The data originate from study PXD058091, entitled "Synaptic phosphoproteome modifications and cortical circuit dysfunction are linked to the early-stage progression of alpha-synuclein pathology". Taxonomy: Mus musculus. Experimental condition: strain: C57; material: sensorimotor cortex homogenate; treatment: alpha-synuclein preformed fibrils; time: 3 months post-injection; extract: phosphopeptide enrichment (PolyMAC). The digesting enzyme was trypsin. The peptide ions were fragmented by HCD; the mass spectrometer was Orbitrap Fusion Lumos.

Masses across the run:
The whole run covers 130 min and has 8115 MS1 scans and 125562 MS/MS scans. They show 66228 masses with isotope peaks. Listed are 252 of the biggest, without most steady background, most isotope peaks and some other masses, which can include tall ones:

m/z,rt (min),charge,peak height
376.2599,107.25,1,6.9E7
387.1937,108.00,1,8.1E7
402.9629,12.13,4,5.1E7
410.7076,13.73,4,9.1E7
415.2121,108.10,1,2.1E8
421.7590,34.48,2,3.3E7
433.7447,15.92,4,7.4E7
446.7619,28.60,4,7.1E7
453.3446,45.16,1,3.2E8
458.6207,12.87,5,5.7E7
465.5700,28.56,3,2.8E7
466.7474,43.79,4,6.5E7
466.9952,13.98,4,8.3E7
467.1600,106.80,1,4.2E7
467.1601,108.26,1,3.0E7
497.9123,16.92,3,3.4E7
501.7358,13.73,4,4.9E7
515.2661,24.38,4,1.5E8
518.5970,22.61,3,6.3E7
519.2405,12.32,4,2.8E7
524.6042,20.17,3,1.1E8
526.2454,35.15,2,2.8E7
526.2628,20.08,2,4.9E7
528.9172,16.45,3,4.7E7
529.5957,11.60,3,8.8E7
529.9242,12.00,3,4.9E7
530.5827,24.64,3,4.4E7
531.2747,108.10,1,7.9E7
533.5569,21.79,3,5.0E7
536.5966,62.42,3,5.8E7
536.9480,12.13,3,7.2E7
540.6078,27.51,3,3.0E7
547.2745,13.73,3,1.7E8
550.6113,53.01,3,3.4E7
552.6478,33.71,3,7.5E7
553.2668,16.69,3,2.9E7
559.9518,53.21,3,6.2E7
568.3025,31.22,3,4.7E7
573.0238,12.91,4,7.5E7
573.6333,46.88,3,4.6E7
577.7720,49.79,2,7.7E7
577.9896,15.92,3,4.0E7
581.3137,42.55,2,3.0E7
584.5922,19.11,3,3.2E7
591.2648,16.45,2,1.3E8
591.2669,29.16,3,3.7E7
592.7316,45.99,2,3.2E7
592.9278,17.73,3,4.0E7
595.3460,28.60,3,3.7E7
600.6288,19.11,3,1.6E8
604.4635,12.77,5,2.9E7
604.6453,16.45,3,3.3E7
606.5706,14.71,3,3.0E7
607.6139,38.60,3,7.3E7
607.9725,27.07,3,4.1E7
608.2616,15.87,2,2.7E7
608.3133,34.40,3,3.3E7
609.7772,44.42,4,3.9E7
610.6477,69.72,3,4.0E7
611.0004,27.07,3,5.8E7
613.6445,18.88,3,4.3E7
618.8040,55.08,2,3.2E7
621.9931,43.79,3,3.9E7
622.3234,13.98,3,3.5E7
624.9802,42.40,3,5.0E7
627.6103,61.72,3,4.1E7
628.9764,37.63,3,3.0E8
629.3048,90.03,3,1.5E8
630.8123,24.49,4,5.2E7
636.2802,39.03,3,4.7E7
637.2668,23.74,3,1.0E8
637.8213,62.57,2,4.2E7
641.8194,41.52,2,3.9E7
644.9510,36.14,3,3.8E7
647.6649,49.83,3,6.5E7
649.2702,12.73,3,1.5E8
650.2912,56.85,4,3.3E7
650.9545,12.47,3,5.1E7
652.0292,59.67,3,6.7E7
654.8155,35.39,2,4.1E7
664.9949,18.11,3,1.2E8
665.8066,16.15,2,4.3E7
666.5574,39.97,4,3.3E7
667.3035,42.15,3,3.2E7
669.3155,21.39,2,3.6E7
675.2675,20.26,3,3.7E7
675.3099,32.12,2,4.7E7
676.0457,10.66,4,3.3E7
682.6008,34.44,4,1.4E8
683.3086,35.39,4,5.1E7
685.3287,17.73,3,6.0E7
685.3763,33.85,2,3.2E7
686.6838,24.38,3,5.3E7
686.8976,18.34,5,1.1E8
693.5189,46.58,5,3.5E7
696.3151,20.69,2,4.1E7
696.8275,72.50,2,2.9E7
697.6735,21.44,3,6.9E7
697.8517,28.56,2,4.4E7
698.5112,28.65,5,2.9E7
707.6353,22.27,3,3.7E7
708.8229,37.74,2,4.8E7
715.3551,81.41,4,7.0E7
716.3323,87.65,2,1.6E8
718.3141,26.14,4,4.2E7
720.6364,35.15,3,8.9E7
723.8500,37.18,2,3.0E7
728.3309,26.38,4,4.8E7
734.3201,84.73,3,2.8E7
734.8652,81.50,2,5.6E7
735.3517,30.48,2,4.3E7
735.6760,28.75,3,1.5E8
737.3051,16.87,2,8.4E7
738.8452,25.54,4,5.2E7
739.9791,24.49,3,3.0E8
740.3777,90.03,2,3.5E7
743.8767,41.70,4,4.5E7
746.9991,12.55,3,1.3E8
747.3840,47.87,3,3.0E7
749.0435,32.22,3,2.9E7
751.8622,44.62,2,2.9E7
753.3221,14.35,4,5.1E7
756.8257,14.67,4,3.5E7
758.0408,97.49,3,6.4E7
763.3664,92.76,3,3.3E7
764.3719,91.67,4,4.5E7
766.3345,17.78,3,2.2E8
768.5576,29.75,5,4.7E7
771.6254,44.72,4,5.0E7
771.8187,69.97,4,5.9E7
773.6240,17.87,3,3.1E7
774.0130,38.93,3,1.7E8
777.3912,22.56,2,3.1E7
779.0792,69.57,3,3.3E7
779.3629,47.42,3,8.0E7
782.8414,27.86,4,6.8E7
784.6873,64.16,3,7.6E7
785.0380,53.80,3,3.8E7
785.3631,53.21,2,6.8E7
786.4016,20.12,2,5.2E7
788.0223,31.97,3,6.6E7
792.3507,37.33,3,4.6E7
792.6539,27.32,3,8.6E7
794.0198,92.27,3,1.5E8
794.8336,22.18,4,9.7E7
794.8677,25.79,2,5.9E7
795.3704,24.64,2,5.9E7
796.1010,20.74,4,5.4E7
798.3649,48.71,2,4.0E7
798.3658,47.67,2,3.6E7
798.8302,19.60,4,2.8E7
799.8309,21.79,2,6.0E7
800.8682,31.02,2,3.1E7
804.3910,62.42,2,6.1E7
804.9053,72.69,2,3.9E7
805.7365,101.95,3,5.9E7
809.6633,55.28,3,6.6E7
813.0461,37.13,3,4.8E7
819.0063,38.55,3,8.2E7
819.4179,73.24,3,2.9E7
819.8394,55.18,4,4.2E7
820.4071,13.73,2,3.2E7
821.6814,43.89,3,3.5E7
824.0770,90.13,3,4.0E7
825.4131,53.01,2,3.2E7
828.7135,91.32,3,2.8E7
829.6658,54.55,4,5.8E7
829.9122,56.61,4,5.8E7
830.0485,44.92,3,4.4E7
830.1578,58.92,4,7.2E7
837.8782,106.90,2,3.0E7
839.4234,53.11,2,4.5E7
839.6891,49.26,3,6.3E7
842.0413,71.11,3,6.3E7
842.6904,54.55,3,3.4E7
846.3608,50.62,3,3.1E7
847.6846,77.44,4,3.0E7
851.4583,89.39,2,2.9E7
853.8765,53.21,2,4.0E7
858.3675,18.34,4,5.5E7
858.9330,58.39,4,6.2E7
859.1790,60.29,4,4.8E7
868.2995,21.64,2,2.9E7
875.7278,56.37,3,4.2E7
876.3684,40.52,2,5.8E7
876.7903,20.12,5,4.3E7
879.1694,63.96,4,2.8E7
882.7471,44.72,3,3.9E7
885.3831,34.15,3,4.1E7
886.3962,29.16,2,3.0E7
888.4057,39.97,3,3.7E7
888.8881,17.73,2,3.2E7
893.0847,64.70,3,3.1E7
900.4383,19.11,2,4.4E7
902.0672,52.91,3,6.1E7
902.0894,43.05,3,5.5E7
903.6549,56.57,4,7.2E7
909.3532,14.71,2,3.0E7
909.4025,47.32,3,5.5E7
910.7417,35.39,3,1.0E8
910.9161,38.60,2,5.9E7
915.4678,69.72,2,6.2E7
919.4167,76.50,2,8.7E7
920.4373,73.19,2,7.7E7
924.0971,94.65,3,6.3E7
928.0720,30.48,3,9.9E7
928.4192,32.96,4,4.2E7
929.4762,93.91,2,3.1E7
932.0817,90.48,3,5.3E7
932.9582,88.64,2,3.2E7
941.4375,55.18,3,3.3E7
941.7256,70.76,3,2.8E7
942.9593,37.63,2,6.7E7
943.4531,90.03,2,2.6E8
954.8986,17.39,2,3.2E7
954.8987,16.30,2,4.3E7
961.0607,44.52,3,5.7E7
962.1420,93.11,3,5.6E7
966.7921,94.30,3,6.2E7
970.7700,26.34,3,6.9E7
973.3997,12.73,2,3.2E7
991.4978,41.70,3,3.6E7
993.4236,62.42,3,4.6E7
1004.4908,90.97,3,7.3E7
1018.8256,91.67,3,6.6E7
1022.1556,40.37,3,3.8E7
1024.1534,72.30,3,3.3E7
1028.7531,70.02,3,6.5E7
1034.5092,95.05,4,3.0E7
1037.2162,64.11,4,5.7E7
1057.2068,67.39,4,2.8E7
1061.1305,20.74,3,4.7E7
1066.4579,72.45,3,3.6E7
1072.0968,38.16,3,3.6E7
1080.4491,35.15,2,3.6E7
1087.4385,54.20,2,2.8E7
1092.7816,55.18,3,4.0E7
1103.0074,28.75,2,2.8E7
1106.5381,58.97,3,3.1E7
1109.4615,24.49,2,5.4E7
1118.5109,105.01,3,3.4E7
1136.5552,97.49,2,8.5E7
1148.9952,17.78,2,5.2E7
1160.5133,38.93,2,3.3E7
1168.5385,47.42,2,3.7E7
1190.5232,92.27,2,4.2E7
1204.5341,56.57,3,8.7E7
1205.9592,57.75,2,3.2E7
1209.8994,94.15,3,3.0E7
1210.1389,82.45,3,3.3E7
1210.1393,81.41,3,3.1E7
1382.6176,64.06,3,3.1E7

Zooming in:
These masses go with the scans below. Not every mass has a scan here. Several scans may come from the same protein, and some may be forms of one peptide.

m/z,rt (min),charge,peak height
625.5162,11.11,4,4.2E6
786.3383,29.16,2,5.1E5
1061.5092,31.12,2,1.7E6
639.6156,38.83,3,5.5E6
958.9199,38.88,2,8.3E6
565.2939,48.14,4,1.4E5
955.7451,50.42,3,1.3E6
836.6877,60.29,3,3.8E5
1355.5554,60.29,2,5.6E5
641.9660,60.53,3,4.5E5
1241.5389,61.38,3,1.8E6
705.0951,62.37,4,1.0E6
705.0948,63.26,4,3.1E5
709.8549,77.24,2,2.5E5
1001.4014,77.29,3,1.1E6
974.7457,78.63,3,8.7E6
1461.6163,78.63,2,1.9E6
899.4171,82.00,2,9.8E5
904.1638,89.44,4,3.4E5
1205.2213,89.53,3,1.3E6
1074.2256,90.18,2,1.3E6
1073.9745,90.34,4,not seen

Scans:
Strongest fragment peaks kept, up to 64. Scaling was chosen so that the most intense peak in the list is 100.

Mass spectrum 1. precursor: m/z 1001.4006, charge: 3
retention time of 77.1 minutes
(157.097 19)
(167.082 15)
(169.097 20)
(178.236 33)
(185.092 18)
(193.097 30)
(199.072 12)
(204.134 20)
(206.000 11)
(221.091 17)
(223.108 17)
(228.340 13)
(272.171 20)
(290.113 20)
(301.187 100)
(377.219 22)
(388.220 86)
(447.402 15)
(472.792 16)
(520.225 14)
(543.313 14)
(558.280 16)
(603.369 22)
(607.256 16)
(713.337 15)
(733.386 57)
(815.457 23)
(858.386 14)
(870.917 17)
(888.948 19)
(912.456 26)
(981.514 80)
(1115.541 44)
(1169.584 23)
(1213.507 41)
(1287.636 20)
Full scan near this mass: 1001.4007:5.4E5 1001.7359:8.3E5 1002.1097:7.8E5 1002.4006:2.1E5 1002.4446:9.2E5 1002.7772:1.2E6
Peak assignments: 204.134 -> y2, 301.187 -> y3, 388.220 -> y4, 733.386 -> y7, 1213.507 -> y11, 607.256 -> y11 2+, 221.091 -> b2, 1115.541 -> y11-H3PO4, 558.280 -> y11-H3PO4 2+, 290.113 -> b3-H3PO4, 193.097 -> a2, 157.097 -> int SP-CO, 167.082 -> int SP-H2O, 185.092 -> int SP
Candidate: GYS(ph)YFTGSSPPLS(ph)PSTPS(ph)ESPTFSPGK
Probability: 0.25
Other candidates: GYS(ph)YFTGSS(ph)PPLSPSTPS(ph)ESPTFSPGK [0.20]; GYS(ph)Y(ph)FTGSSPPLSPSTPSES(ph)PTFSPGK [0.10]; GYSY(ph)FTGSSPPLS(ph)PSTPS(ph)ESPTFSPGK [0.05]
The fragments leave the site open.

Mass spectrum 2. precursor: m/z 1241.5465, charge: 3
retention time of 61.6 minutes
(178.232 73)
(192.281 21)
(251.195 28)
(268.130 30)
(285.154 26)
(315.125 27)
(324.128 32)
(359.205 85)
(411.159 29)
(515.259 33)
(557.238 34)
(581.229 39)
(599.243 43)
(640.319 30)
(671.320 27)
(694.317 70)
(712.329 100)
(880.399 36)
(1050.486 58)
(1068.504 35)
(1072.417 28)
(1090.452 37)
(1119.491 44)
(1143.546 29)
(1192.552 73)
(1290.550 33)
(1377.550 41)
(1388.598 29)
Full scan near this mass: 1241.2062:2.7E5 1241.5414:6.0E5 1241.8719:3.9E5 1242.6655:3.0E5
Peak assignments: 359.205 -> y3, 324.128 -> b3, 411.159 -> b4, 599.243 -> b6, 712.329 -> b7, 880.399 -> b9, 1068.504 -> b11, 515.259 -> y5-H3PO4, 1290.550 -> y12-H3PO4, 1377.550 -> y13-H3PO4, 581.229 -> b6-H2O, 694.317 -> b7-H2O, 1050.486 -> b11-H2O
Candidate: GEHSSTLPASTPSYTSGTSPTSLSSLEEDSDSS(ph)PSR isolated at M+1
Probability: 0.70
Other candidates: GEHSSTLPASTPSYTSGTSPTSLSSLEEDSDS(ph)SPSR isolated at M+1 [0.15]
The fragments leave the site open.

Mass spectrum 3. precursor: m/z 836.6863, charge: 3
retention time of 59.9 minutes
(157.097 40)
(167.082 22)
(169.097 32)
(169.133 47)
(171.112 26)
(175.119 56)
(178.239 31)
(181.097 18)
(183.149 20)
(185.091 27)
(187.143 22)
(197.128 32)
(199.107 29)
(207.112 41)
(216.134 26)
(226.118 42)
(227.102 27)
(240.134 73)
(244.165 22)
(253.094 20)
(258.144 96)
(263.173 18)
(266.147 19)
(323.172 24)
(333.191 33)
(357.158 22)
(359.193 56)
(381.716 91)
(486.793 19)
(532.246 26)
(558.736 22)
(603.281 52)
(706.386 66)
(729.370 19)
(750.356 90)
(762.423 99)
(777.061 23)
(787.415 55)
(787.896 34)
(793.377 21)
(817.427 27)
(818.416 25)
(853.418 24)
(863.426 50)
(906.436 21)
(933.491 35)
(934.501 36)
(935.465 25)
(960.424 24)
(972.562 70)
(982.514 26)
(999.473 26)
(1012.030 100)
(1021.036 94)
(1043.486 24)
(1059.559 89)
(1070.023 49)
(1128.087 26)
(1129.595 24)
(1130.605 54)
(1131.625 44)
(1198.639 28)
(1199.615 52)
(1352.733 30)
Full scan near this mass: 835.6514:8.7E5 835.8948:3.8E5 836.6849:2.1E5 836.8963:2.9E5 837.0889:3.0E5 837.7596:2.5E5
Peak assignments: 175.119 -> y1, 333.191 -> y6 2+, 762.423 -> y7, 381.716 -> y7 2+, 972.562 -> y9, 486.793 -> y9 2+, 253.094 -> b2
Candidate: HDYVEDS(ph)SEGGLS(ph)PLPPQPPAR
Probability: 0.25
Other candidates: HDYVEDSS(ph)EGGLS(ph)PLPPQPPAR [0.15]
The fragments leave the site open.

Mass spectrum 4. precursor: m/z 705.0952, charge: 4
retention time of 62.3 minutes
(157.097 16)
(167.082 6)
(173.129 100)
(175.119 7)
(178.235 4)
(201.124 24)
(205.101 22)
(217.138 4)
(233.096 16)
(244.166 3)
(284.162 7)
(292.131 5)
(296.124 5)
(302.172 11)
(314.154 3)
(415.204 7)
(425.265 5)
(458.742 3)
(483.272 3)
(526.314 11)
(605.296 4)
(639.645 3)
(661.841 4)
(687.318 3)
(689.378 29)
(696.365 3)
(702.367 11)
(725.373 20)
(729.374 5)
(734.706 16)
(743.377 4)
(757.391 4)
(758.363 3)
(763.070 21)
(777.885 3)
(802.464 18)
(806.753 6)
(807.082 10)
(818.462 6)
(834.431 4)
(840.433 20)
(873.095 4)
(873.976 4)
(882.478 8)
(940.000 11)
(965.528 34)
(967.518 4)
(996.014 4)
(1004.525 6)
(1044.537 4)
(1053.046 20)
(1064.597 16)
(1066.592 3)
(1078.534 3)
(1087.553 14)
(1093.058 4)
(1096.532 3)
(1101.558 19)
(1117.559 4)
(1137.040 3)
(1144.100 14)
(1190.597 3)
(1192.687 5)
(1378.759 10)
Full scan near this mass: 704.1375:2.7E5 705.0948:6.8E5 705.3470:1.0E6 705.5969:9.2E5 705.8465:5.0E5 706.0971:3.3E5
Peak assignments: 175.119 -> y1, 425.265 -> y3, 526.314 -> y4, 689.378 -> y5, 802.464 -> y6, 965.528 -> y7, 483.272 -> y7 2+, 1064.597 -> y8, 1192.687 -> y9, 1378.759 -> y11, 882.478 -> y14 2+, 940.000 -> y15 2+, 1004.525 -> y16 2+, 1053.046 -> y17 2+, 702.367 -> y17 3+, 873.095 -> y21 3+, 201.124 -> b2, 302.172 -> b3, 873.976 -> y14-NH3 2+, 996.014 -> y16-NH3 2+, 1044.537 -> y17-NH3 2+, 1087.553 -> y18-H3PO4 2+, 1144.100 -> y19-H3PO4 2+, 284.162 -> b3-H2O, 415.204 -> b4-H2O, 173.129 -> a2, 205.101 -> int TM-CO, 233.096 -> int TM
Candidate: TVTMIS(ph)PEDEQKGEKVYLYTHLR
Probability: 0.99

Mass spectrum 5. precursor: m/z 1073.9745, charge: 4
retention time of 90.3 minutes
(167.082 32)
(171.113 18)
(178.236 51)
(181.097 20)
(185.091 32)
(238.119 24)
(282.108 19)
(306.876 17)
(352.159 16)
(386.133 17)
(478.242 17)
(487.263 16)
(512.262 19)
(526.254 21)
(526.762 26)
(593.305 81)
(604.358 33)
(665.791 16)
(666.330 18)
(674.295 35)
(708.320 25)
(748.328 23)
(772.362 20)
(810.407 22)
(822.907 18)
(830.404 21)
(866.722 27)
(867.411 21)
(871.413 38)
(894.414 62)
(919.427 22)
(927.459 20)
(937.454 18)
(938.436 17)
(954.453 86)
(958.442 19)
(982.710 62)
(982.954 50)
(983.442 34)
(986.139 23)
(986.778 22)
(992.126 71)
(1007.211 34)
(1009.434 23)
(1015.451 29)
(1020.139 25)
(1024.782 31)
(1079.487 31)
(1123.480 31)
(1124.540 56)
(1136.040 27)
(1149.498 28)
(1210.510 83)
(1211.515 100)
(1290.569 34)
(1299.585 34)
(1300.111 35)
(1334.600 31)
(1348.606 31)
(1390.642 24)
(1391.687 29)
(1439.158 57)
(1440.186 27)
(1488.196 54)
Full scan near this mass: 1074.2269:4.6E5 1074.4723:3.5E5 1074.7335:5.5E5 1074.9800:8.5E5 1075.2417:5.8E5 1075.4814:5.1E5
Peak assignments: 593.305 -> y5, 708.320 -> y6, 894.414 -> y7, 1009.434 -> y8, 1123.480 -> y9, 1210.510 -> y10, 674.295 -> y11 2+, 171.113 -> b2, 1290.569 -> y21-NH3 2+, 512.262 -> b11-H3PO4 2+, 1124.540 -> b12-H3PO4, 1211.515 -> y10 iso1
Candidate: GLPSAGS(ph)KEDVTPPLS(ph)PDDLKYIEEFHSNDWDYASPR
Probability: 0.30
Other candidates: GLPS(ph)AGSKEDVTPPLS(ph)PDDLKYIEEFHSNDWDYASPR [0.30]; GLPSAGSKEDVT(ph)PPLS(ph)PDDLKYIEEFHSNDWDYASPR [0.10]
The fragments leave the site open.

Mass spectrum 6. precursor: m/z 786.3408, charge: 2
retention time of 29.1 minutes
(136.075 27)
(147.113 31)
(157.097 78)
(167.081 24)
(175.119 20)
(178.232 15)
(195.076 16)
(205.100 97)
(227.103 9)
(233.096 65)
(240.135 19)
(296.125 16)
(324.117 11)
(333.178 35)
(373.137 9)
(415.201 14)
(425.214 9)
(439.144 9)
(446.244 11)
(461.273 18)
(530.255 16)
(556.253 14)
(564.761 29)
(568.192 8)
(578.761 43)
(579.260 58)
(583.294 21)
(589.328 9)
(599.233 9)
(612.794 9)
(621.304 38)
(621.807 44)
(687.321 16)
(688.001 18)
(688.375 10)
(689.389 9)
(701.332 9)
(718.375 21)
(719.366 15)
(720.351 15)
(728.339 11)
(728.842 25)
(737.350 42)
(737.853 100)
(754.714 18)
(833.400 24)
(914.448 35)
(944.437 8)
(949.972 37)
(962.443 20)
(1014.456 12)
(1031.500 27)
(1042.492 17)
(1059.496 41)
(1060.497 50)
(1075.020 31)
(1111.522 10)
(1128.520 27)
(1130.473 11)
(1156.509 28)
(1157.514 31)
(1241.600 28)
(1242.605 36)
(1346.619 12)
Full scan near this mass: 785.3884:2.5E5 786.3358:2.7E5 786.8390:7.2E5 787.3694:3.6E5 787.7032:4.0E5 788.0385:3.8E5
Peak assignments: 147.113 -> y1, 333.178 -> y3, 461.273 -> y4, 589.328 -> y5, 718.375 -> y6, 833.400 -> y7, 962.443 -> y8, 1059.496 -> y9, 530.255 -> y9 2+, 233.096 -> b2, 944.437 -> y8-H2O, 1128.520 -> y10-H3PO4, 564.761 -> y10-H3PO4 2+, 1241.600 -> y11-H3PO4, 621.304 -> y11-H3PO4 2+, 415.201 -> b4-H3PO4, 205.100 -> a2, 737.350 -> prec-H3PO4 2+, 373.137 -> int DEQ, 599.233 -> int PEDEQ, 621.807 -> y11-H3PO4 2+ iso1, 1060.497 -> y9 iso1, 1242.605 -> y11-H3PO4 iso1
Candidate: TMIS(ph)PEDEQKGEK
Probability: 0.99

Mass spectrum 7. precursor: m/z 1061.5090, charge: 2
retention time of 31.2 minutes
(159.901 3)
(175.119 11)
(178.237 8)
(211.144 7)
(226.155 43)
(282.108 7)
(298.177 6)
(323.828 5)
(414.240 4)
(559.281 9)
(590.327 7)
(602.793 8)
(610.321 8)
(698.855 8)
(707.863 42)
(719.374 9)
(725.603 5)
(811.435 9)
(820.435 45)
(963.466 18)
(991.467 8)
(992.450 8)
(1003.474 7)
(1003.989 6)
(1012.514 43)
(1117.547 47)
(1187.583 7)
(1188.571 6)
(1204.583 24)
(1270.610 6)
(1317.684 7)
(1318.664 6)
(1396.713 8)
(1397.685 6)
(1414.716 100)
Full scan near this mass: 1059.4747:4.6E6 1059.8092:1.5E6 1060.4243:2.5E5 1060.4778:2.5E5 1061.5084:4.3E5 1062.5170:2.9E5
Peak assignments: 175.119 -> y1, 590.327 -> y5, 719.374 -> y6, 1117.547 -> y10, 559.281 -> y10 2+, 1204.583 -> y11, 602.793 -> y11 2+, 1414.716 -> y13, 707.863 -> y13 2+, 820.435 -> y15 2+, 414.240 -> y3-H2O, 1003.474 -> y9-NH3, 1396.713 -> y13-H2O, 1397.685 -> y13-NH3, 698.855 -> y13-H2O 2+, 811.435 -> y15-H2O 2+, 610.321 -> b6-H3PO4, 1012.514 -> prec-H3PO4 2+, 211.144 -> int PL, 226.155 -> int PK, 298.177 -> int PLS
Candidate: S(ph)LSDPKPLSPTAEESAKER
Probability: 0.50
Other candidates: SLS(ph)DPKPLSPTAEESAKER [0.35]
The fragments leave the site open.

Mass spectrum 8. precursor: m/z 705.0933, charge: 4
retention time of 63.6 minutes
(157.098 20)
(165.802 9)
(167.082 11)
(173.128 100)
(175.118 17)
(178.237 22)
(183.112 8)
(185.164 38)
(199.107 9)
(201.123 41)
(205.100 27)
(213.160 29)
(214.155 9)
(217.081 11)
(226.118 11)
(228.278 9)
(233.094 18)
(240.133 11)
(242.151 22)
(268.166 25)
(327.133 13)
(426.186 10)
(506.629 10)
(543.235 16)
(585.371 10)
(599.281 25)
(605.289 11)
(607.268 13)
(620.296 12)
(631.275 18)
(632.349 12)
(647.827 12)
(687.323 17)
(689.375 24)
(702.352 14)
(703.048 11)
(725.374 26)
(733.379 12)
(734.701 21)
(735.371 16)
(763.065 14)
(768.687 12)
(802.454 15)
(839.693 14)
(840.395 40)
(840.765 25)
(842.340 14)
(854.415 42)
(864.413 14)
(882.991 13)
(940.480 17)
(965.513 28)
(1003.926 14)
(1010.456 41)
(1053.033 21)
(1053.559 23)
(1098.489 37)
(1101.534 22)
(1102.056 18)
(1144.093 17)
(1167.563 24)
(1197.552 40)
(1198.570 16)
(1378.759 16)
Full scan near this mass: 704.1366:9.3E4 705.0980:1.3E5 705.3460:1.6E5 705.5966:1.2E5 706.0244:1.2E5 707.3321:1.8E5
The same precursor as scan 4. Shared peaks include scan 4's b2, y1, y5, y6, y7, y11, y17 2+ and y17 3+.
Peak assignments: 175.118 -> y1, 689.375 -> y5, 802.454 -> y6, 965.513 -> y7, 1378.759 -> y11, 1053.033 -> y17 2+, 702.352 -> y17 3+, 201.123 -> b2, 1144.093 -> y19-H3PO4 2+, 183.112 -> b2-H2O, 173.128 -> a2
Candidate: TVTMIS(ph)PEDEQKGEKVYLYTHLR
Probability: 0.85

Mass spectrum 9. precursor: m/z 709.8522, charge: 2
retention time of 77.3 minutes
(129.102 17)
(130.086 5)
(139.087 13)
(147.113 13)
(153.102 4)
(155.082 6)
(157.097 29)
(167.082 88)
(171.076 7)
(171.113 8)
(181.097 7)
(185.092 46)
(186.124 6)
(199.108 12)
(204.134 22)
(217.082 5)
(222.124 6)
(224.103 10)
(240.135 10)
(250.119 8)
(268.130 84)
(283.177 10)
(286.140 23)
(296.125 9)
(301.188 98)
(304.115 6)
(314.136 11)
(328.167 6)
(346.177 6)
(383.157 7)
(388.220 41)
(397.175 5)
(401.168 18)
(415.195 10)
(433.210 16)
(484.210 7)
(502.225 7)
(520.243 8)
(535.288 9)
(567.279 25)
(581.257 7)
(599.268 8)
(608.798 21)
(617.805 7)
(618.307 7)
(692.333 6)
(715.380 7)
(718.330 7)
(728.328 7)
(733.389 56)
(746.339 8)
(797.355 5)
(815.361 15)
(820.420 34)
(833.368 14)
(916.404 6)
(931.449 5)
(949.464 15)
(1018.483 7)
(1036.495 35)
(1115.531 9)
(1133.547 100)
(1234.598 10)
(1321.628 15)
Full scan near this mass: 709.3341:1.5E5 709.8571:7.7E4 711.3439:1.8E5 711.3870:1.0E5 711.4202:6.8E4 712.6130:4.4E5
Peak assignments: 147.113 -> y1, 204.134 -> y2, 301.188 -> y3, 388.220 -> y4, 535.288 -> y5, 733.389 -> y7, 820.420 -> y8, 949.464 -> y9, 1036.495 -> y10, 1133.547 -> y11, 567.279 -> y11 2+, 1234.598 -> y12, 617.805 -> y12 2+, 1321.628 -> y13, 185.092 -> b2, 286.140 -> b3, 599.268 -> b6, 129.102 -> y1-H2O, 130.086 -> y1-NH3, 186.124 -> y2-H2O, 283.177 -> y3-H2O, 715.380 -> y7-H2O, 931.449 -> y9-H2O, 1018.483 -> y10-H2O, 1115.531 -> y11-H2O, 608.798 -> y12-H2O 2+, 167.082 -> b2-H2O, 268.130 -> b3-H2O, 581.257 -> b6-H2O, 157.097 -> a2, 155.082 -> int PG, 171.113 -> int TP-CO, 181.097 -> int TP-H2O, 199.108 -> int TP, 217.082 -> int SE, 296.125 -> int PSE-H2O, 304.115 -> int SES, 314.136 -> int PSE, 328.167 -> int PTF-H2O, 346.177 -> int PTF, 401.168 -> int PSES, 433.210 -> int SPTF, 618.307 -> y12 2+ iso1
Candidate: PSTPSESPTFSPGK
Probability: 0.90

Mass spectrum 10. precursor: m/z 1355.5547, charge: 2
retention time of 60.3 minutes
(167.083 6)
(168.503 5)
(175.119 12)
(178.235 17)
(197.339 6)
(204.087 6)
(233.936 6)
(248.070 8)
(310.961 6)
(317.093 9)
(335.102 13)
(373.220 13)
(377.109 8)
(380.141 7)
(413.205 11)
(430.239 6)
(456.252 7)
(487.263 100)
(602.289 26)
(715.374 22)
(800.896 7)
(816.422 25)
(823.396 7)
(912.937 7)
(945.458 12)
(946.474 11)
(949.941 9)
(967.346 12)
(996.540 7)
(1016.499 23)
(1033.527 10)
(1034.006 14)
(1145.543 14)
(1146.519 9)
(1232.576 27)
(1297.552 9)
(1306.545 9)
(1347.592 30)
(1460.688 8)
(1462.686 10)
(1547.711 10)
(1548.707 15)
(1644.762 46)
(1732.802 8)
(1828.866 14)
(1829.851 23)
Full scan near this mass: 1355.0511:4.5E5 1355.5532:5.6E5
Peak assignments: 175.119 -> y1, 373.220 -> y3, 430.239 -> y4, 487.263 -> y5, 602.289 -> y6, 715.374 -> y7, 816.422 -> y8, 945.458 -> y9, 1016.499 -> y10, 1145.543 -> y11, 1232.576 -> y12, 1347.592 -> y13, 1460.688 -> y14, 1547.711 -> y15, 1644.762 -> y16, 1828.866 -> y18, 335.102 -> b3, 317.093 -> b3-H2O, 967.346 -> b9-H3PO4, 248.070 -> int SC(cam), 413.205 -> int PSLD, 1548.707 -> y15 iso1
Candidate: SSC(cam)SEYS(ph)PSPSLDSEAETLDGGPTR isolated at M+1
Probability: 0.65
Other candidates: SSC(cam)S(ph)EYSPSPSLDSEAETLDGGPTR isolated at M+1 [0.25]; SSC(cam)SEYSPS(ph)PSLDSEAETLDGGPTR isolated at M+1 [0.05]
The fragments leave the site open.

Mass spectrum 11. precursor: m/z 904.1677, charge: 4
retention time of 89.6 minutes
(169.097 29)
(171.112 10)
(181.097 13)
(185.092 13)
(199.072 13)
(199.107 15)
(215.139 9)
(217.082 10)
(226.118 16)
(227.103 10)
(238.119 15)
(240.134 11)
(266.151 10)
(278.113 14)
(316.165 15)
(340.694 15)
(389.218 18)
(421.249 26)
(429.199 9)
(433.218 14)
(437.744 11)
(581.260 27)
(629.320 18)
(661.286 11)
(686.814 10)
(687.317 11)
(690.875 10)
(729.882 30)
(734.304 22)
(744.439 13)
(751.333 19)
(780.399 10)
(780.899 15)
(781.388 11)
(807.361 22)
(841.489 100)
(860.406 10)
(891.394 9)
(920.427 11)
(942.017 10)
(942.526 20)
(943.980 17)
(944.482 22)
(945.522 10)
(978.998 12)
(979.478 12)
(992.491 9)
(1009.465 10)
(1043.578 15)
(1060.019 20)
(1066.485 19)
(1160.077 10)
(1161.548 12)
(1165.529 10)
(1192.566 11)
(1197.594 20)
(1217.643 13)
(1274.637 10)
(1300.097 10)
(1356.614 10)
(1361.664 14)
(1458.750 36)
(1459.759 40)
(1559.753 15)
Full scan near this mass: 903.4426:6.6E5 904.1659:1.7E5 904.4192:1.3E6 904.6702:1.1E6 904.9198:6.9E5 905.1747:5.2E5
Peak assignments: 744.439 -> y7, 841.489 -> y8, 421.249 -> y8 2+, 942.526 -> y9, 1043.578 -> y10, 1217.643 -> y12, 1458.750 -> y15, 729.882 -> y15 2+, 780.399 -> y16 2+, 943.980 -> y19 2+, 1165.529 -> y22 2+, 751.333 -> b7, 1066.485 -> b10, 629.320 -> y13-NH3 2+, 1060.019 -> y21-H3PO4 2+, 1160.077 -> y23-H3PO4 2+, 734.304 -> b7-NH3, 316.165 -> int PAF, 429.199 -> int PTET, 780.899 -> y16 2+ iso1, 944.482 -> y19 2+ iso1, 1459.759 -> y15 iso1
Candidate: SGSEYNLPAFMSLYS(ph)PTETPSGSSTTPSSGRPLK
Probability: 0.90

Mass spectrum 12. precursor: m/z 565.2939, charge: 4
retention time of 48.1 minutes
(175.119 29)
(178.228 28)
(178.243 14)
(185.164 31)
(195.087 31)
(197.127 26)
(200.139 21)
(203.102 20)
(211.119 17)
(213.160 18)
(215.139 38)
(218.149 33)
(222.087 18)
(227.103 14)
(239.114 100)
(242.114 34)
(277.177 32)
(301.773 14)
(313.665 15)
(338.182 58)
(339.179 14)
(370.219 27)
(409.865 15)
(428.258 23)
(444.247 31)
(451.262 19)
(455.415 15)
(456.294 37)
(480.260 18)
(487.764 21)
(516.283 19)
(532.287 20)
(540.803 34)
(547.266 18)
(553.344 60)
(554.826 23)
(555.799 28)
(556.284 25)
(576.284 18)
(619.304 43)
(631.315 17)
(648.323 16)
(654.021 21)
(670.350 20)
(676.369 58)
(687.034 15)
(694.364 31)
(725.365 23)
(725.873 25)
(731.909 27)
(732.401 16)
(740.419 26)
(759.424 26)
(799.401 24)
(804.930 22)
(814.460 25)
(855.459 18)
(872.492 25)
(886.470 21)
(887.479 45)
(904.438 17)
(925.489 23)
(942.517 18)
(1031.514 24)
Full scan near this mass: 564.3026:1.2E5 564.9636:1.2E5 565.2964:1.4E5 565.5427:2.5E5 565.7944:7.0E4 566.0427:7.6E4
Peak assignments: 175.119 -> y1, 456.294 -> y4, 553.344 -> y5, 277.177 -> y5 2+, 725.365 -> y13 2+, 904.438 -> y16 2+, 239.114 -> b2, 338.182 -> b3, 451.262 -> b4, 759.424 -> y7-H3PO4, 554.826 -> y10-H3PO4 2+, 740.419 -> y14-H3PO4 2+, 804.930 -> y15-H3PO4 2+, 855.459 -> y16-H3PO4 2+, 211.119 -> a2, 540.803 -> prec-H3PO4 4+, 725.873 -> y13 2+ iso1
Candidate: THVLTEQSGVHVLHS(ph)PPAIR
Probability: 0.98

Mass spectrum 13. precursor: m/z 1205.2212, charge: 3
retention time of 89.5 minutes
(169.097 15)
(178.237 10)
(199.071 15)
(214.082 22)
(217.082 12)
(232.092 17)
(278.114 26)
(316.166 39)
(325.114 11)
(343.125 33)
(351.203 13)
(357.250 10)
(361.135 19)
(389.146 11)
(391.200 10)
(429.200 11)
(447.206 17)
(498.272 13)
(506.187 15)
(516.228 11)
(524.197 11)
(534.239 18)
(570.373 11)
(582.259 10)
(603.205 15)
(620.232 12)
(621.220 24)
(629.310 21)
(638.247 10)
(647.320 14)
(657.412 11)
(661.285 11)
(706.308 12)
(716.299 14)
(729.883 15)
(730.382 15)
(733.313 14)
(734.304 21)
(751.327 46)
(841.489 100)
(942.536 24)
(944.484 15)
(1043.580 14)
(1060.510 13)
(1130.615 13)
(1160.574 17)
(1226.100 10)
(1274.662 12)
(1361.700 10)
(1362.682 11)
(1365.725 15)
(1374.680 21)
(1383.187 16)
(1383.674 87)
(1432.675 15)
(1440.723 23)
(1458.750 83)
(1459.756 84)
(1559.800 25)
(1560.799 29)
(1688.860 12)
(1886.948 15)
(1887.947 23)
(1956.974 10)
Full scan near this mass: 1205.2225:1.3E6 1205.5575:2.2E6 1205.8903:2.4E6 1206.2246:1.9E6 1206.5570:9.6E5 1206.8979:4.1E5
The same neutral mass as scan 11, in a different charge state and at about the same time. Shared peaks include that scan's b7, y8, y9, y10, y15 and y15 2+.
Peak assignments: 357.250 -> y3, 570.373 -> y5, 657.412 -> y6, 841.489 -> y8, 942.536 -> y9, 1043.580 -> y10, 1130.615 -> y11, 1274.662 -> y13, 1361.700 -> y14, 1458.750 -> y15, 729.883 -> y15 2+, 1559.800 -> y16, 1688.860 -> y17, 1886.948 -> y19, 232.092 -> b3, 361.135 -> b4, 524.197 -> b5, 638.247 -> b6, 751.327 -> b7, 1383.187 -> y27-H3PO4 2+, 214.082 -> b3-H2O, 343.125 -> b4-H2O, 506.187 -> b5-H2O, 620.232 -> b6-H2O, 621.220 -> b6-NH3, 733.313 -> b7-H2O, 734.304 -> b7-NH3, 169.097 -> int PA, 199.071 -> int SE-H2O, 217.082 -> int SE, 278.114 -> int YN, 316.166 -> int PAF, 391.200 -> int YNL, 429.200 -> int PTET, 447.206 -> int PAFM, 534.239 -> int PAFMS, 647.320 -> int PAFMSL, 730.382 -> y15 2+ iso1, 1459.756 -> y15 iso1, 1560.799 -> y16 iso1, 1887.947 -> y19 iso1
Candidate: SGSEYNLPAFMSLYS(ph)PTETPSGSSTTPSSGRPLK
Probability: 0.80
Other candidates: SGSEYNLPAFMS(ph)LYSPTETPSGSSTTPSSGRPLK [0.20]
The fragments leave the site open.

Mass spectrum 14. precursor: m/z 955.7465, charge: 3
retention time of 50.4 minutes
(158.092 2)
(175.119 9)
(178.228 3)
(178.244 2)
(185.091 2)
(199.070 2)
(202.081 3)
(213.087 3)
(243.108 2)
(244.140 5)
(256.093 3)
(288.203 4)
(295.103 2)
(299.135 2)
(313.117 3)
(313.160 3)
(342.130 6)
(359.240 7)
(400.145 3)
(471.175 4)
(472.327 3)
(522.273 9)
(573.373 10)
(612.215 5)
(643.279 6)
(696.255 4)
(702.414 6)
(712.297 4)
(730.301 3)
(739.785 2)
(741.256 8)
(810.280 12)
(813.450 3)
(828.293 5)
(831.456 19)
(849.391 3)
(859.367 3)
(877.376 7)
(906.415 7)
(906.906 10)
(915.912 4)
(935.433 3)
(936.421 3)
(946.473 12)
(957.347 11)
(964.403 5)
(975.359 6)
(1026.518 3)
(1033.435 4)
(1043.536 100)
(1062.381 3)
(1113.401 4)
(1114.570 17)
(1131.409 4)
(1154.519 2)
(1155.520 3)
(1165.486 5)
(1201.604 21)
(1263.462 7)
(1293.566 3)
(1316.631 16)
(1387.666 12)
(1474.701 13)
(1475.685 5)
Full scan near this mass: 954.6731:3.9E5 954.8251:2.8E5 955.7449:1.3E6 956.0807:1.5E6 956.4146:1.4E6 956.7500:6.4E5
Peak assignments: 175.119 -> y1, 288.203 -> y2, 359.240 -> y3, 472.327 -> y4, 573.373 -> y5, 702.414 -> y6, 831.456 -> y7, 946.473 -> y8, 1043.536 -> y9, 522.273 -> y9 2+, 1114.570 -> y10, 1201.604 -> y11, 1316.631 -> y12, 1387.666 -> y13, 1474.701 -> y14, 244.140 -> b2, 612.215 -> b5, 741.256 -> b6, 828.293 -> b7, 975.359 -> b8, 1062.381 -> b9, 1263.462 -> b11, 739.785 -> b13 2+, 158.092 -> y1-NH3, 813.450 -> y7-H2O, 1026.518 -> y9-NH3, 313.160 -> b3-H3PO4, 643.279 -> b6-H3PO4, 810.280 -> b7-H2O, 877.376 -> b8-H3PO4, 957.347 -> b8-H2O, 964.403 -> b9-H3PO4, 1131.409 -> b10-H2O, 1165.486 -> b11-H3PO4, 185.091 -> int PD-CO, 202.081 -> int SN, 213.087 -> int PD, 243.108 -> int NQ, 342.130 -> int PDE, 471.175 -> int PDEE
Candidate: RSS(ph)SNESFSSNQSADSAPDEETLALR
Probability: 0.55
Other candidates: RSSS(ph)NESFSSNQSADSAPDEETLALR [0.25]; RS(ph)SSNESFSSNQSADSAPDEETLALR [0.15]
The fragments leave the site open.

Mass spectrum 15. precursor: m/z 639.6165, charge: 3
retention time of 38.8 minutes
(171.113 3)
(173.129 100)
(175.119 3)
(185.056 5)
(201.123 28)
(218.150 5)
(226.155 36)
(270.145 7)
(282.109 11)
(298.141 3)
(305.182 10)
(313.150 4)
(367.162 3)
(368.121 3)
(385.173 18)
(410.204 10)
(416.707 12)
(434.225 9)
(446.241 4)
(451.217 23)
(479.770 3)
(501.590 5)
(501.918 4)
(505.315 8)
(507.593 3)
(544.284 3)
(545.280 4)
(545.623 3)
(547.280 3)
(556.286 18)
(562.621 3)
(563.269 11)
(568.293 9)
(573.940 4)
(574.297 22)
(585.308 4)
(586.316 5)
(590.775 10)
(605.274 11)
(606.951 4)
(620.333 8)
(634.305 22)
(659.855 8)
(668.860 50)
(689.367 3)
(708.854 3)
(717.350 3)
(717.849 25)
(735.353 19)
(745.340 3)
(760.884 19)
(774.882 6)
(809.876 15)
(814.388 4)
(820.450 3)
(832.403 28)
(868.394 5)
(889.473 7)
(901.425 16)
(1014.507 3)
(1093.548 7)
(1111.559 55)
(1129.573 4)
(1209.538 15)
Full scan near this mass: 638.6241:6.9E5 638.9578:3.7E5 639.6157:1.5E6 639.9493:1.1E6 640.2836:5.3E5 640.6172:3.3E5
Peak assignments: 218.150 -> y2, 305.182 -> y3, 434.225 -> y4, 563.269 -> y5, 634.305 -> y6, 735.353 -> y7, 832.403 -> y8, 416.707 -> y8 2+, 1209.538 -> y11, 605.274 -> y11 2+, 717.849 -> y13 2+, 201.123 -> b2, 368.121 -> b3, 814.388 -> y8-H2O, 901.425 -> y9-H3PO4, 451.217 -> y9-H3PO4 2+, 1014.507 -> y10-H3PO4, 1111.559 -> y11-H3PO4, 556.286 -> y11-H3PO4 2+, 620.333 -> y12-H3PO4 2+, 668.860 -> y13-H3PO4 2+, 809.876 -> y15-H3PO4 2+, 270.145 -> b3-H3PO4, 385.173 -> b4-H3PO4, 820.450 -> b8-H3PO4, 173.129 -> a2, 606.951 -> prec-H3PO4 3+, 226.155 -> int PK
Candidate: SLS(ph)DPKPLS(ph)PTAEESAK
Probability: 0.98

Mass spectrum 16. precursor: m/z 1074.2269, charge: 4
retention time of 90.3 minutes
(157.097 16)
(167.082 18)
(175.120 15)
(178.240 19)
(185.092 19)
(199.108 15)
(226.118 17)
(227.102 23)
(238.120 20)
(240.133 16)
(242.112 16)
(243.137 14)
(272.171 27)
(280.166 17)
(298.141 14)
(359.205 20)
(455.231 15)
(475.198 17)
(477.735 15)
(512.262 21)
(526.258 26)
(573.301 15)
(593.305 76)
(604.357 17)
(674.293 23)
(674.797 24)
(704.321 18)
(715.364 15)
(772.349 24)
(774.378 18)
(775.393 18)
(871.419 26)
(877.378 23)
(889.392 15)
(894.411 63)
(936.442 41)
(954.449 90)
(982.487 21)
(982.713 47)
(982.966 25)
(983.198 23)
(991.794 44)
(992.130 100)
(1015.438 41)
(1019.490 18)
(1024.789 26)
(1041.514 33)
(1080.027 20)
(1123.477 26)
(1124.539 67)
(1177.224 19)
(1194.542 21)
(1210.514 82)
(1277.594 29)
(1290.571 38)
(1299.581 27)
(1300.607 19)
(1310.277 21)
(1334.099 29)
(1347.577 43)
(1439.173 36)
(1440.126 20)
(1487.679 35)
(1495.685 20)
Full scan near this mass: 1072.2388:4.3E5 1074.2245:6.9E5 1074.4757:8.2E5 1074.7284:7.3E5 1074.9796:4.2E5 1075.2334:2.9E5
Peak assignments: 175.120 -> y1, 272.171 -> y2, 359.205 -> y3, 593.305 -> y5, 894.411 -> y7, 1123.477 -> y9, 1210.514 -> y10, 1347.577 -> y11, 674.293 -> y11 2+, 1487.679 -> y24 2+, 1041.514 -> b11, 877.378 -> y7-NH3, 1290.571 -> y21-NH3 2+, 512.262 -> b11-H2O 2+, 1124.539 -> b12-H3PO4, 475.198 -> int VT(ph)PP, 674.797 -> y11 2+ iso1
Candidate: GLPSAGSKEDVT(ph)PPLS(ph)PDDLKYIEEFHSNDWDYASPR isolated at M+1
Probability: 0.35
Other candidates: GLPS(ph)AGSKEDVTPPLS(ph)PDDLKYIEEFHSNDWDYASPR isolated at M+1 [0.10]; GLPSAGS(ph)KEDVTPPLS(ph)PDDLKYIEEFHSNDWDYASPR isolated at M+1 [0.10]; GLPS(ph)AGSKEDVT(ph)PPLSPDDLKYIEEFHSNDWDYASPR isolated at M+1 [0.10]
The fragments leave the site open.

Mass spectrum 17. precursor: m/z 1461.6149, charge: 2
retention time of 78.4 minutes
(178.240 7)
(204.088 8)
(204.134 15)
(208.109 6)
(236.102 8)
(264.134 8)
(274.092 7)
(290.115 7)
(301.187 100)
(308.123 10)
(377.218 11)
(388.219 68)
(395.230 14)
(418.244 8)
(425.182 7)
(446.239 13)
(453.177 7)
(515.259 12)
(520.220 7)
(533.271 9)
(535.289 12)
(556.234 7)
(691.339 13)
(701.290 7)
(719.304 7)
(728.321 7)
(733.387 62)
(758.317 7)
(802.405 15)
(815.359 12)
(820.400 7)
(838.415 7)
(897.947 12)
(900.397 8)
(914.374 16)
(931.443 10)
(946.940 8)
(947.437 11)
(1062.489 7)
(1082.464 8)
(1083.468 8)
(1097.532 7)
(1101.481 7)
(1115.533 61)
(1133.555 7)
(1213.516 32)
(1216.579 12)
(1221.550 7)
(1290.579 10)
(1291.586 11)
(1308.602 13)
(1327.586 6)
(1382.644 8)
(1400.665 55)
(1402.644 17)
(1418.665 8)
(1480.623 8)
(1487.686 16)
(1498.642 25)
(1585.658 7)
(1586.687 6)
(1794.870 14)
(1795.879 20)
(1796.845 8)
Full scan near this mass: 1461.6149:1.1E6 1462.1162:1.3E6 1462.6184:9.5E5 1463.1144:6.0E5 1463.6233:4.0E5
Relative to scan 9, the neutral mass is about 1503.53 Da heavier. Recurring here: scan 9's y2, y3, y4, y5 and y7.
Peak assignments: 204.134 -> y2, 301.187 -> y3, 388.219 -> y4, 535.289 -> y5, 733.387 -> y7, 900.397 -> y8, 1213.516 -> y11, 701.290 -> y13 2+, 1498.642 -> y14, 1585.658 -> y15, 946.940 -> y18 2+, 308.123 -> b3, 719.304 -> b6, 802.405 -> y8-H3PO4, 931.443 -> y9-H3PO4, 1115.533 -> y11-H3PO4, 1216.579 -> y12-H3PO4, 1400.665 -> y14-H3PO4, 1480.623 -> y14-H2O, 1487.686 -> y15-H3PO4, 1794.870 -> y18-H3PO4, 897.947 -> y18-H3PO4 2+, 290.115 -> b3-H2O, 453.177 -> b4-H2O, 758.317 -> b7-H2O, 395.230 -> int PPLS, 947.437 -> y18 2+ iso1, 1795.879 -> y18-H3PO4 iso1
Candidate: GYSYFTGSS(ph)PPLSPSTPSES(ph)PTFSPGK
Probability: 0.75
Other candidates: GYSYFTGS(ph)SPPLSPSTPSES(ph)PTFSPGK [0.25]
The fragments leave the site open.

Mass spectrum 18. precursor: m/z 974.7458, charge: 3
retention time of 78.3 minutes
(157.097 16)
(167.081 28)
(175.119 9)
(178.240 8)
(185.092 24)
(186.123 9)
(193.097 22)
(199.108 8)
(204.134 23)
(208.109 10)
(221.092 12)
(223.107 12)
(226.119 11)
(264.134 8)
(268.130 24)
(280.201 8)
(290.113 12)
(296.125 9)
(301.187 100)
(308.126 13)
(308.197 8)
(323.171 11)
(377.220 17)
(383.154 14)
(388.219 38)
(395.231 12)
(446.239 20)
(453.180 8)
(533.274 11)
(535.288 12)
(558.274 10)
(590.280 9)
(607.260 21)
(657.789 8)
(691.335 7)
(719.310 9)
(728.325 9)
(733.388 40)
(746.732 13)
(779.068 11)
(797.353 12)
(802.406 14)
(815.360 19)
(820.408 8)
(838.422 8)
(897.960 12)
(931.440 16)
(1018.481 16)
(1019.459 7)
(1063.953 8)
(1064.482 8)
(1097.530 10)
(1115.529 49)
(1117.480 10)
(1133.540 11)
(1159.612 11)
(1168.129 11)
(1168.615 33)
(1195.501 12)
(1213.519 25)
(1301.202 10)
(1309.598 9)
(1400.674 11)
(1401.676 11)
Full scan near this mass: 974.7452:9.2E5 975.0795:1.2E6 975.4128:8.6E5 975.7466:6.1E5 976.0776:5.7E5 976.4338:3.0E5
Peak assignments: 204.134 -> y2, 301.187 -> y3, 388.219 -> y4, 535.288 -> y5, 733.388 -> y7, 1213.519 -> y11, 607.260 -> y11 2+, 657.789 -> y12 2+, 221.092 -> b2, 308.126 -> b3, 719.310 -> b6, 186.123 -> y2-H2O, 802.406 -> y8-H3PO4, 1018.481 -> y10-H3PO4, 1115.529 -> y11-H3PO4, 1195.501 -> y11-H2O, 558.274 -> y11-H3PO4 2+, 1400.674 -> y14-H3PO4, 290.113 -> b3-H2O, 453.180 -> b4-H2O, 193.097 -> a2, 157.097 -> int SP-CO, 167.081 -> int SP-H2O, 185.092 -> int SP, 199.108 -> int TP, 308.197 -> int PPL, 395.231 -> int PPLS, 1401.676 -> y14-H3PO4 iso1
Candidate: GYSYFTGSS(ph)PPLSPSTPSES(ph)PTFSPGK
Probability: 0.45
Other candidates: GYSYFTGSSPPLS(ph)PSTPSES(ph)PTFSPGK [0.30]; GYSYFTGS(ph)SPPLSPSTPSES(ph)PTFSPGK [0.15]
The fragments leave the site open.

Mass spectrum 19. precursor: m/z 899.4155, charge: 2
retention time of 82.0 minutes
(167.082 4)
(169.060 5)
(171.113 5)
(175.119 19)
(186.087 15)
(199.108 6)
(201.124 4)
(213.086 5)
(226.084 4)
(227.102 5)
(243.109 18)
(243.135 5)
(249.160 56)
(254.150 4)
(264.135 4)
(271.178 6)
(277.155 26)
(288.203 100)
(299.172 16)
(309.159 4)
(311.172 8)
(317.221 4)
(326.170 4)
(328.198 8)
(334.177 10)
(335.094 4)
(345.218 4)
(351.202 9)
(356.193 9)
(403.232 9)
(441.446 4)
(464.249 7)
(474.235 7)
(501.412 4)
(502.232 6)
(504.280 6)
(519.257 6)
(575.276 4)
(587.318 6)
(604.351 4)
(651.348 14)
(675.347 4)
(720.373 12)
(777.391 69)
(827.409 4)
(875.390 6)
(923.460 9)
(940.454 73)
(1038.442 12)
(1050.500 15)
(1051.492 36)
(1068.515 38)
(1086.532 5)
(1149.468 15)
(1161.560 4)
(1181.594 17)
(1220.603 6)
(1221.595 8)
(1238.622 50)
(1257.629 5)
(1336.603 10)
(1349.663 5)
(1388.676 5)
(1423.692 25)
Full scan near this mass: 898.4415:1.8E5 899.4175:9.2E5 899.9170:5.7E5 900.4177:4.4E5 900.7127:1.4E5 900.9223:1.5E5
Peak assignments: 175.119 -> y1, 288.203 -> y2, 403.232 -> y3, 504.280 -> y4, 651.348 -> y5, 1038.442 -> y8, 1336.603 -> y11, 277.155 -> b2, 334.177 -> b3, 519.257 -> b5, 923.460 -> b8, 271.178 -> y2-NH3, 720.373 -> y6-H3PO4, 777.391 -> y7-H3PO4, 940.454 -> y8-H3PO4, 1068.515 -> y9-H3PO4, 1149.468 -> y9-NH3, 1181.594 -> y10-H3PO4, 1238.622 -> y11-H3PO4, 1423.692 -> y13-H3PO4, 502.232 -> b5-NH3, 249.160 -> a2, 171.113 -> int LG, 186.087 -> int GQ, 243.109 -> int GQG, 299.172 -> int LGQ, 356.193 -> int LGQG
Candidate: YLGQGLQYGS(ph)FTDLR
Probability: 0.99

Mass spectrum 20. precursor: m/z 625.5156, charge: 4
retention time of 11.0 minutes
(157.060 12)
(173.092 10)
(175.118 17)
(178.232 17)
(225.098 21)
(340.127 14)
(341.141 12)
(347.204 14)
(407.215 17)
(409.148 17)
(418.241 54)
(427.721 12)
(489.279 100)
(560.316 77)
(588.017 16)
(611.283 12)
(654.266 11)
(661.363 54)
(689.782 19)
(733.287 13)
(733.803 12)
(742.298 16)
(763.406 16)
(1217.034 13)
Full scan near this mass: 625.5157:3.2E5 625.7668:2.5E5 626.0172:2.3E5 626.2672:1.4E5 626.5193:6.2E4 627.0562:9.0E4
Peak assignments: 175.118 -> y1, 347.204 -> y3, 418.241 -> y4, 489.279 -> y5, 560.316 -> y6, 661.363 -> y7, 225.098 -> b2, 340.127 -> b3, 409.148 -> b4-H3PO4, 654.266 -> b13-H3PO4 2+, 689.782 -> b14-H3PO4 2+, 173.092 -> int AT
Candidate: HSDS(ph)GSDSKHDATASSSTTAAATAR
Probability: 0.45
Other candidates: HSDSGSDS(ph)KHDATASSSTTAAATAR [0.25]; HSDSGS(ph)DSKHDATASSSTTAAATAR [0.20]; HSDSGSDSKHDAT(ph)ASSSTTAAATAR [0.05]
The fragments leave the site open.

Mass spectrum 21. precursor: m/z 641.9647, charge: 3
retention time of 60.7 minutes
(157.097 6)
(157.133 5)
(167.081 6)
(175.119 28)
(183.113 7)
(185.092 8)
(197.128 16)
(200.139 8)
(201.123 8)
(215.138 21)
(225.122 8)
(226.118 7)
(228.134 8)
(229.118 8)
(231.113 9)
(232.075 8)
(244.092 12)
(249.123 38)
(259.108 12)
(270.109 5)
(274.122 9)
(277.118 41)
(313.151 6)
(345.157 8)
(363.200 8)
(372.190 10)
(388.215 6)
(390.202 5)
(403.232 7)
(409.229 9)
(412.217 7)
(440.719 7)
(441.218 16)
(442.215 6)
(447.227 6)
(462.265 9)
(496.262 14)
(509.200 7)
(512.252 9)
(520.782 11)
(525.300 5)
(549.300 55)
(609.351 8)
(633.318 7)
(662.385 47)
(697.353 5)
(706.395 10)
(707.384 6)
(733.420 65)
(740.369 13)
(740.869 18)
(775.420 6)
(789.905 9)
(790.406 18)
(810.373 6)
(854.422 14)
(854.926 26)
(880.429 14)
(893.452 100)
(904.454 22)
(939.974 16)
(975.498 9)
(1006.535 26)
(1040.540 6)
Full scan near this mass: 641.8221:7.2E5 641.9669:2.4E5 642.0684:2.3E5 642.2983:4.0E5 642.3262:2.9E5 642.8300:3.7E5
Peak assignments: 175.119 -> y1, 409.229 -> y3, 496.262 -> y4, 609.351 -> y5, 706.395 -> y6, 185.092 -> b2, 313.151 -> b3, 412.217 -> b4, 525.300 -> b5, 775.420 -> y7-H3PO4, 388.215 -> y7-H3PO4 2+, 167.081 -> b2-H2O, 157.097 -> a2
Candidate: SPQVLYS(ph)PVS(ph)PLSPHR
Probability: 0.70
Other candidates: SPQVLY(ph)SPVS(ph)PLSPHR [0.20]
The fragments leave the site open.

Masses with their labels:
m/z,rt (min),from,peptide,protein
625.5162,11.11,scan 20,HSDS(ph)GSDSKHDATASSSTTAAATAR (site uncertain),Bsn
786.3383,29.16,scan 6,TMIS(ph)PEDEQKGEK,Kiaa0513
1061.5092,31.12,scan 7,S(ph)LSDPKPLSPTAEESAKER (site uncertain),Bsn
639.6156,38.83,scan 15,SLS(ph)DPKPLS(ph)PTAEESAK,Bsn
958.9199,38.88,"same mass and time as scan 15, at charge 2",SLS(ph)DPKPLS(ph)PTAEESAK,Bsn
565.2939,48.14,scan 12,THVLTEQSGVHVLHS(ph)PPAIR,Mtcl1
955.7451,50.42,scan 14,RSS(ph)SNESFSSNQSADSAPDEETLALR (site uncertain),Kiaa0513
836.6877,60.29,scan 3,HDYVEDS(ph)SEGGLS(ph)PLPPQPPAR (only a guess),"Bsn, if the peptide is right"
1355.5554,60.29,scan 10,SSC(cam)SEYS(ph)PSPSLDSEAETLDGGPTR isolated at M+1 (site uncertain),Bsn
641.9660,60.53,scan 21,SPQVLYS(ph)PVS(ph)PLSPHR (site uncertain),Bsn
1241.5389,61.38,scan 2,GEHSSTLPASTPSYTSGTSPTSLSSLEEDSDSS(ph)PSR isolated at M+1 (site uncertain),Bsn
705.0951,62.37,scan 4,TVTMIS(ph)PEDEQKGEKVYLYTHLR,Kiaa0513
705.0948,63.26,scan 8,TVTMIS(ph)PEDEQKGEKVYLYTHLR,Kiaa0513
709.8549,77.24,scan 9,PSTPSESPTFSPGK,Bsn
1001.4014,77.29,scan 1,GYS(ph)YFTGSSPPLS(ph)PSTPS(ph)ESPTFSPGK (only a guess),"Bsn, if the peptide is right"
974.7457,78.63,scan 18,GYSYFTGSS(ph)PPLSPSTPSES(ph)PTFSPGK (site uncertain),Bsn
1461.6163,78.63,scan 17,GYSYFTGSS(ph)PPLSPSTPSES(ph)PTFSPGK (site uncertain),Bsn
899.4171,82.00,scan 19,YLGQGLQYGS(ph)FTDLR,Bsn
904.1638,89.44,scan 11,SGSEYNLPAFMSLYS(ph)PTETPSGSSTTPSSGRPLK,Bsn
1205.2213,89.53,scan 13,SGSEYNLPAFMSLYS(ph)PTETPSGSSTTPSSGRPLK (site uncertain),Bsn
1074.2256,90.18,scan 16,GLPSAGSKEDVT(ph)PPLS(ph)PDDLKYIEEFHSNDWDYASPR isolated at M+1 (only a guess),"Mtcl1, if the peptide is right"
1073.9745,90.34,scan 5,GLPSAGS(ph)KEDVTPPLS(ph)PDDLKYIEEFHSNDWDYASPR (only a guess),"Mtcl1, if the peptide is right"

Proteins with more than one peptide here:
- Scans 2, 7, 9, 10, 11, 13, 15, 17, 18, 19, 20 and 21: 10 peptides of Protein bassoon (Bsn, O88737). These scans cover residues 987-1022, 1131-1155, 1159-1192, 1474-1500, 2037-2051, 2644-2668, 2799-2814 and 2858-2876 of its 3942 residues. Scans 1 and 3 may belong here too.
- Scans 4, 6, 8 and 14: 3 peptides of Uncharacterized protein KIAA0513 (Kiaa0513, Q8R0A7). These scans cover residues 71-96 and 270-292 of its 407 residues.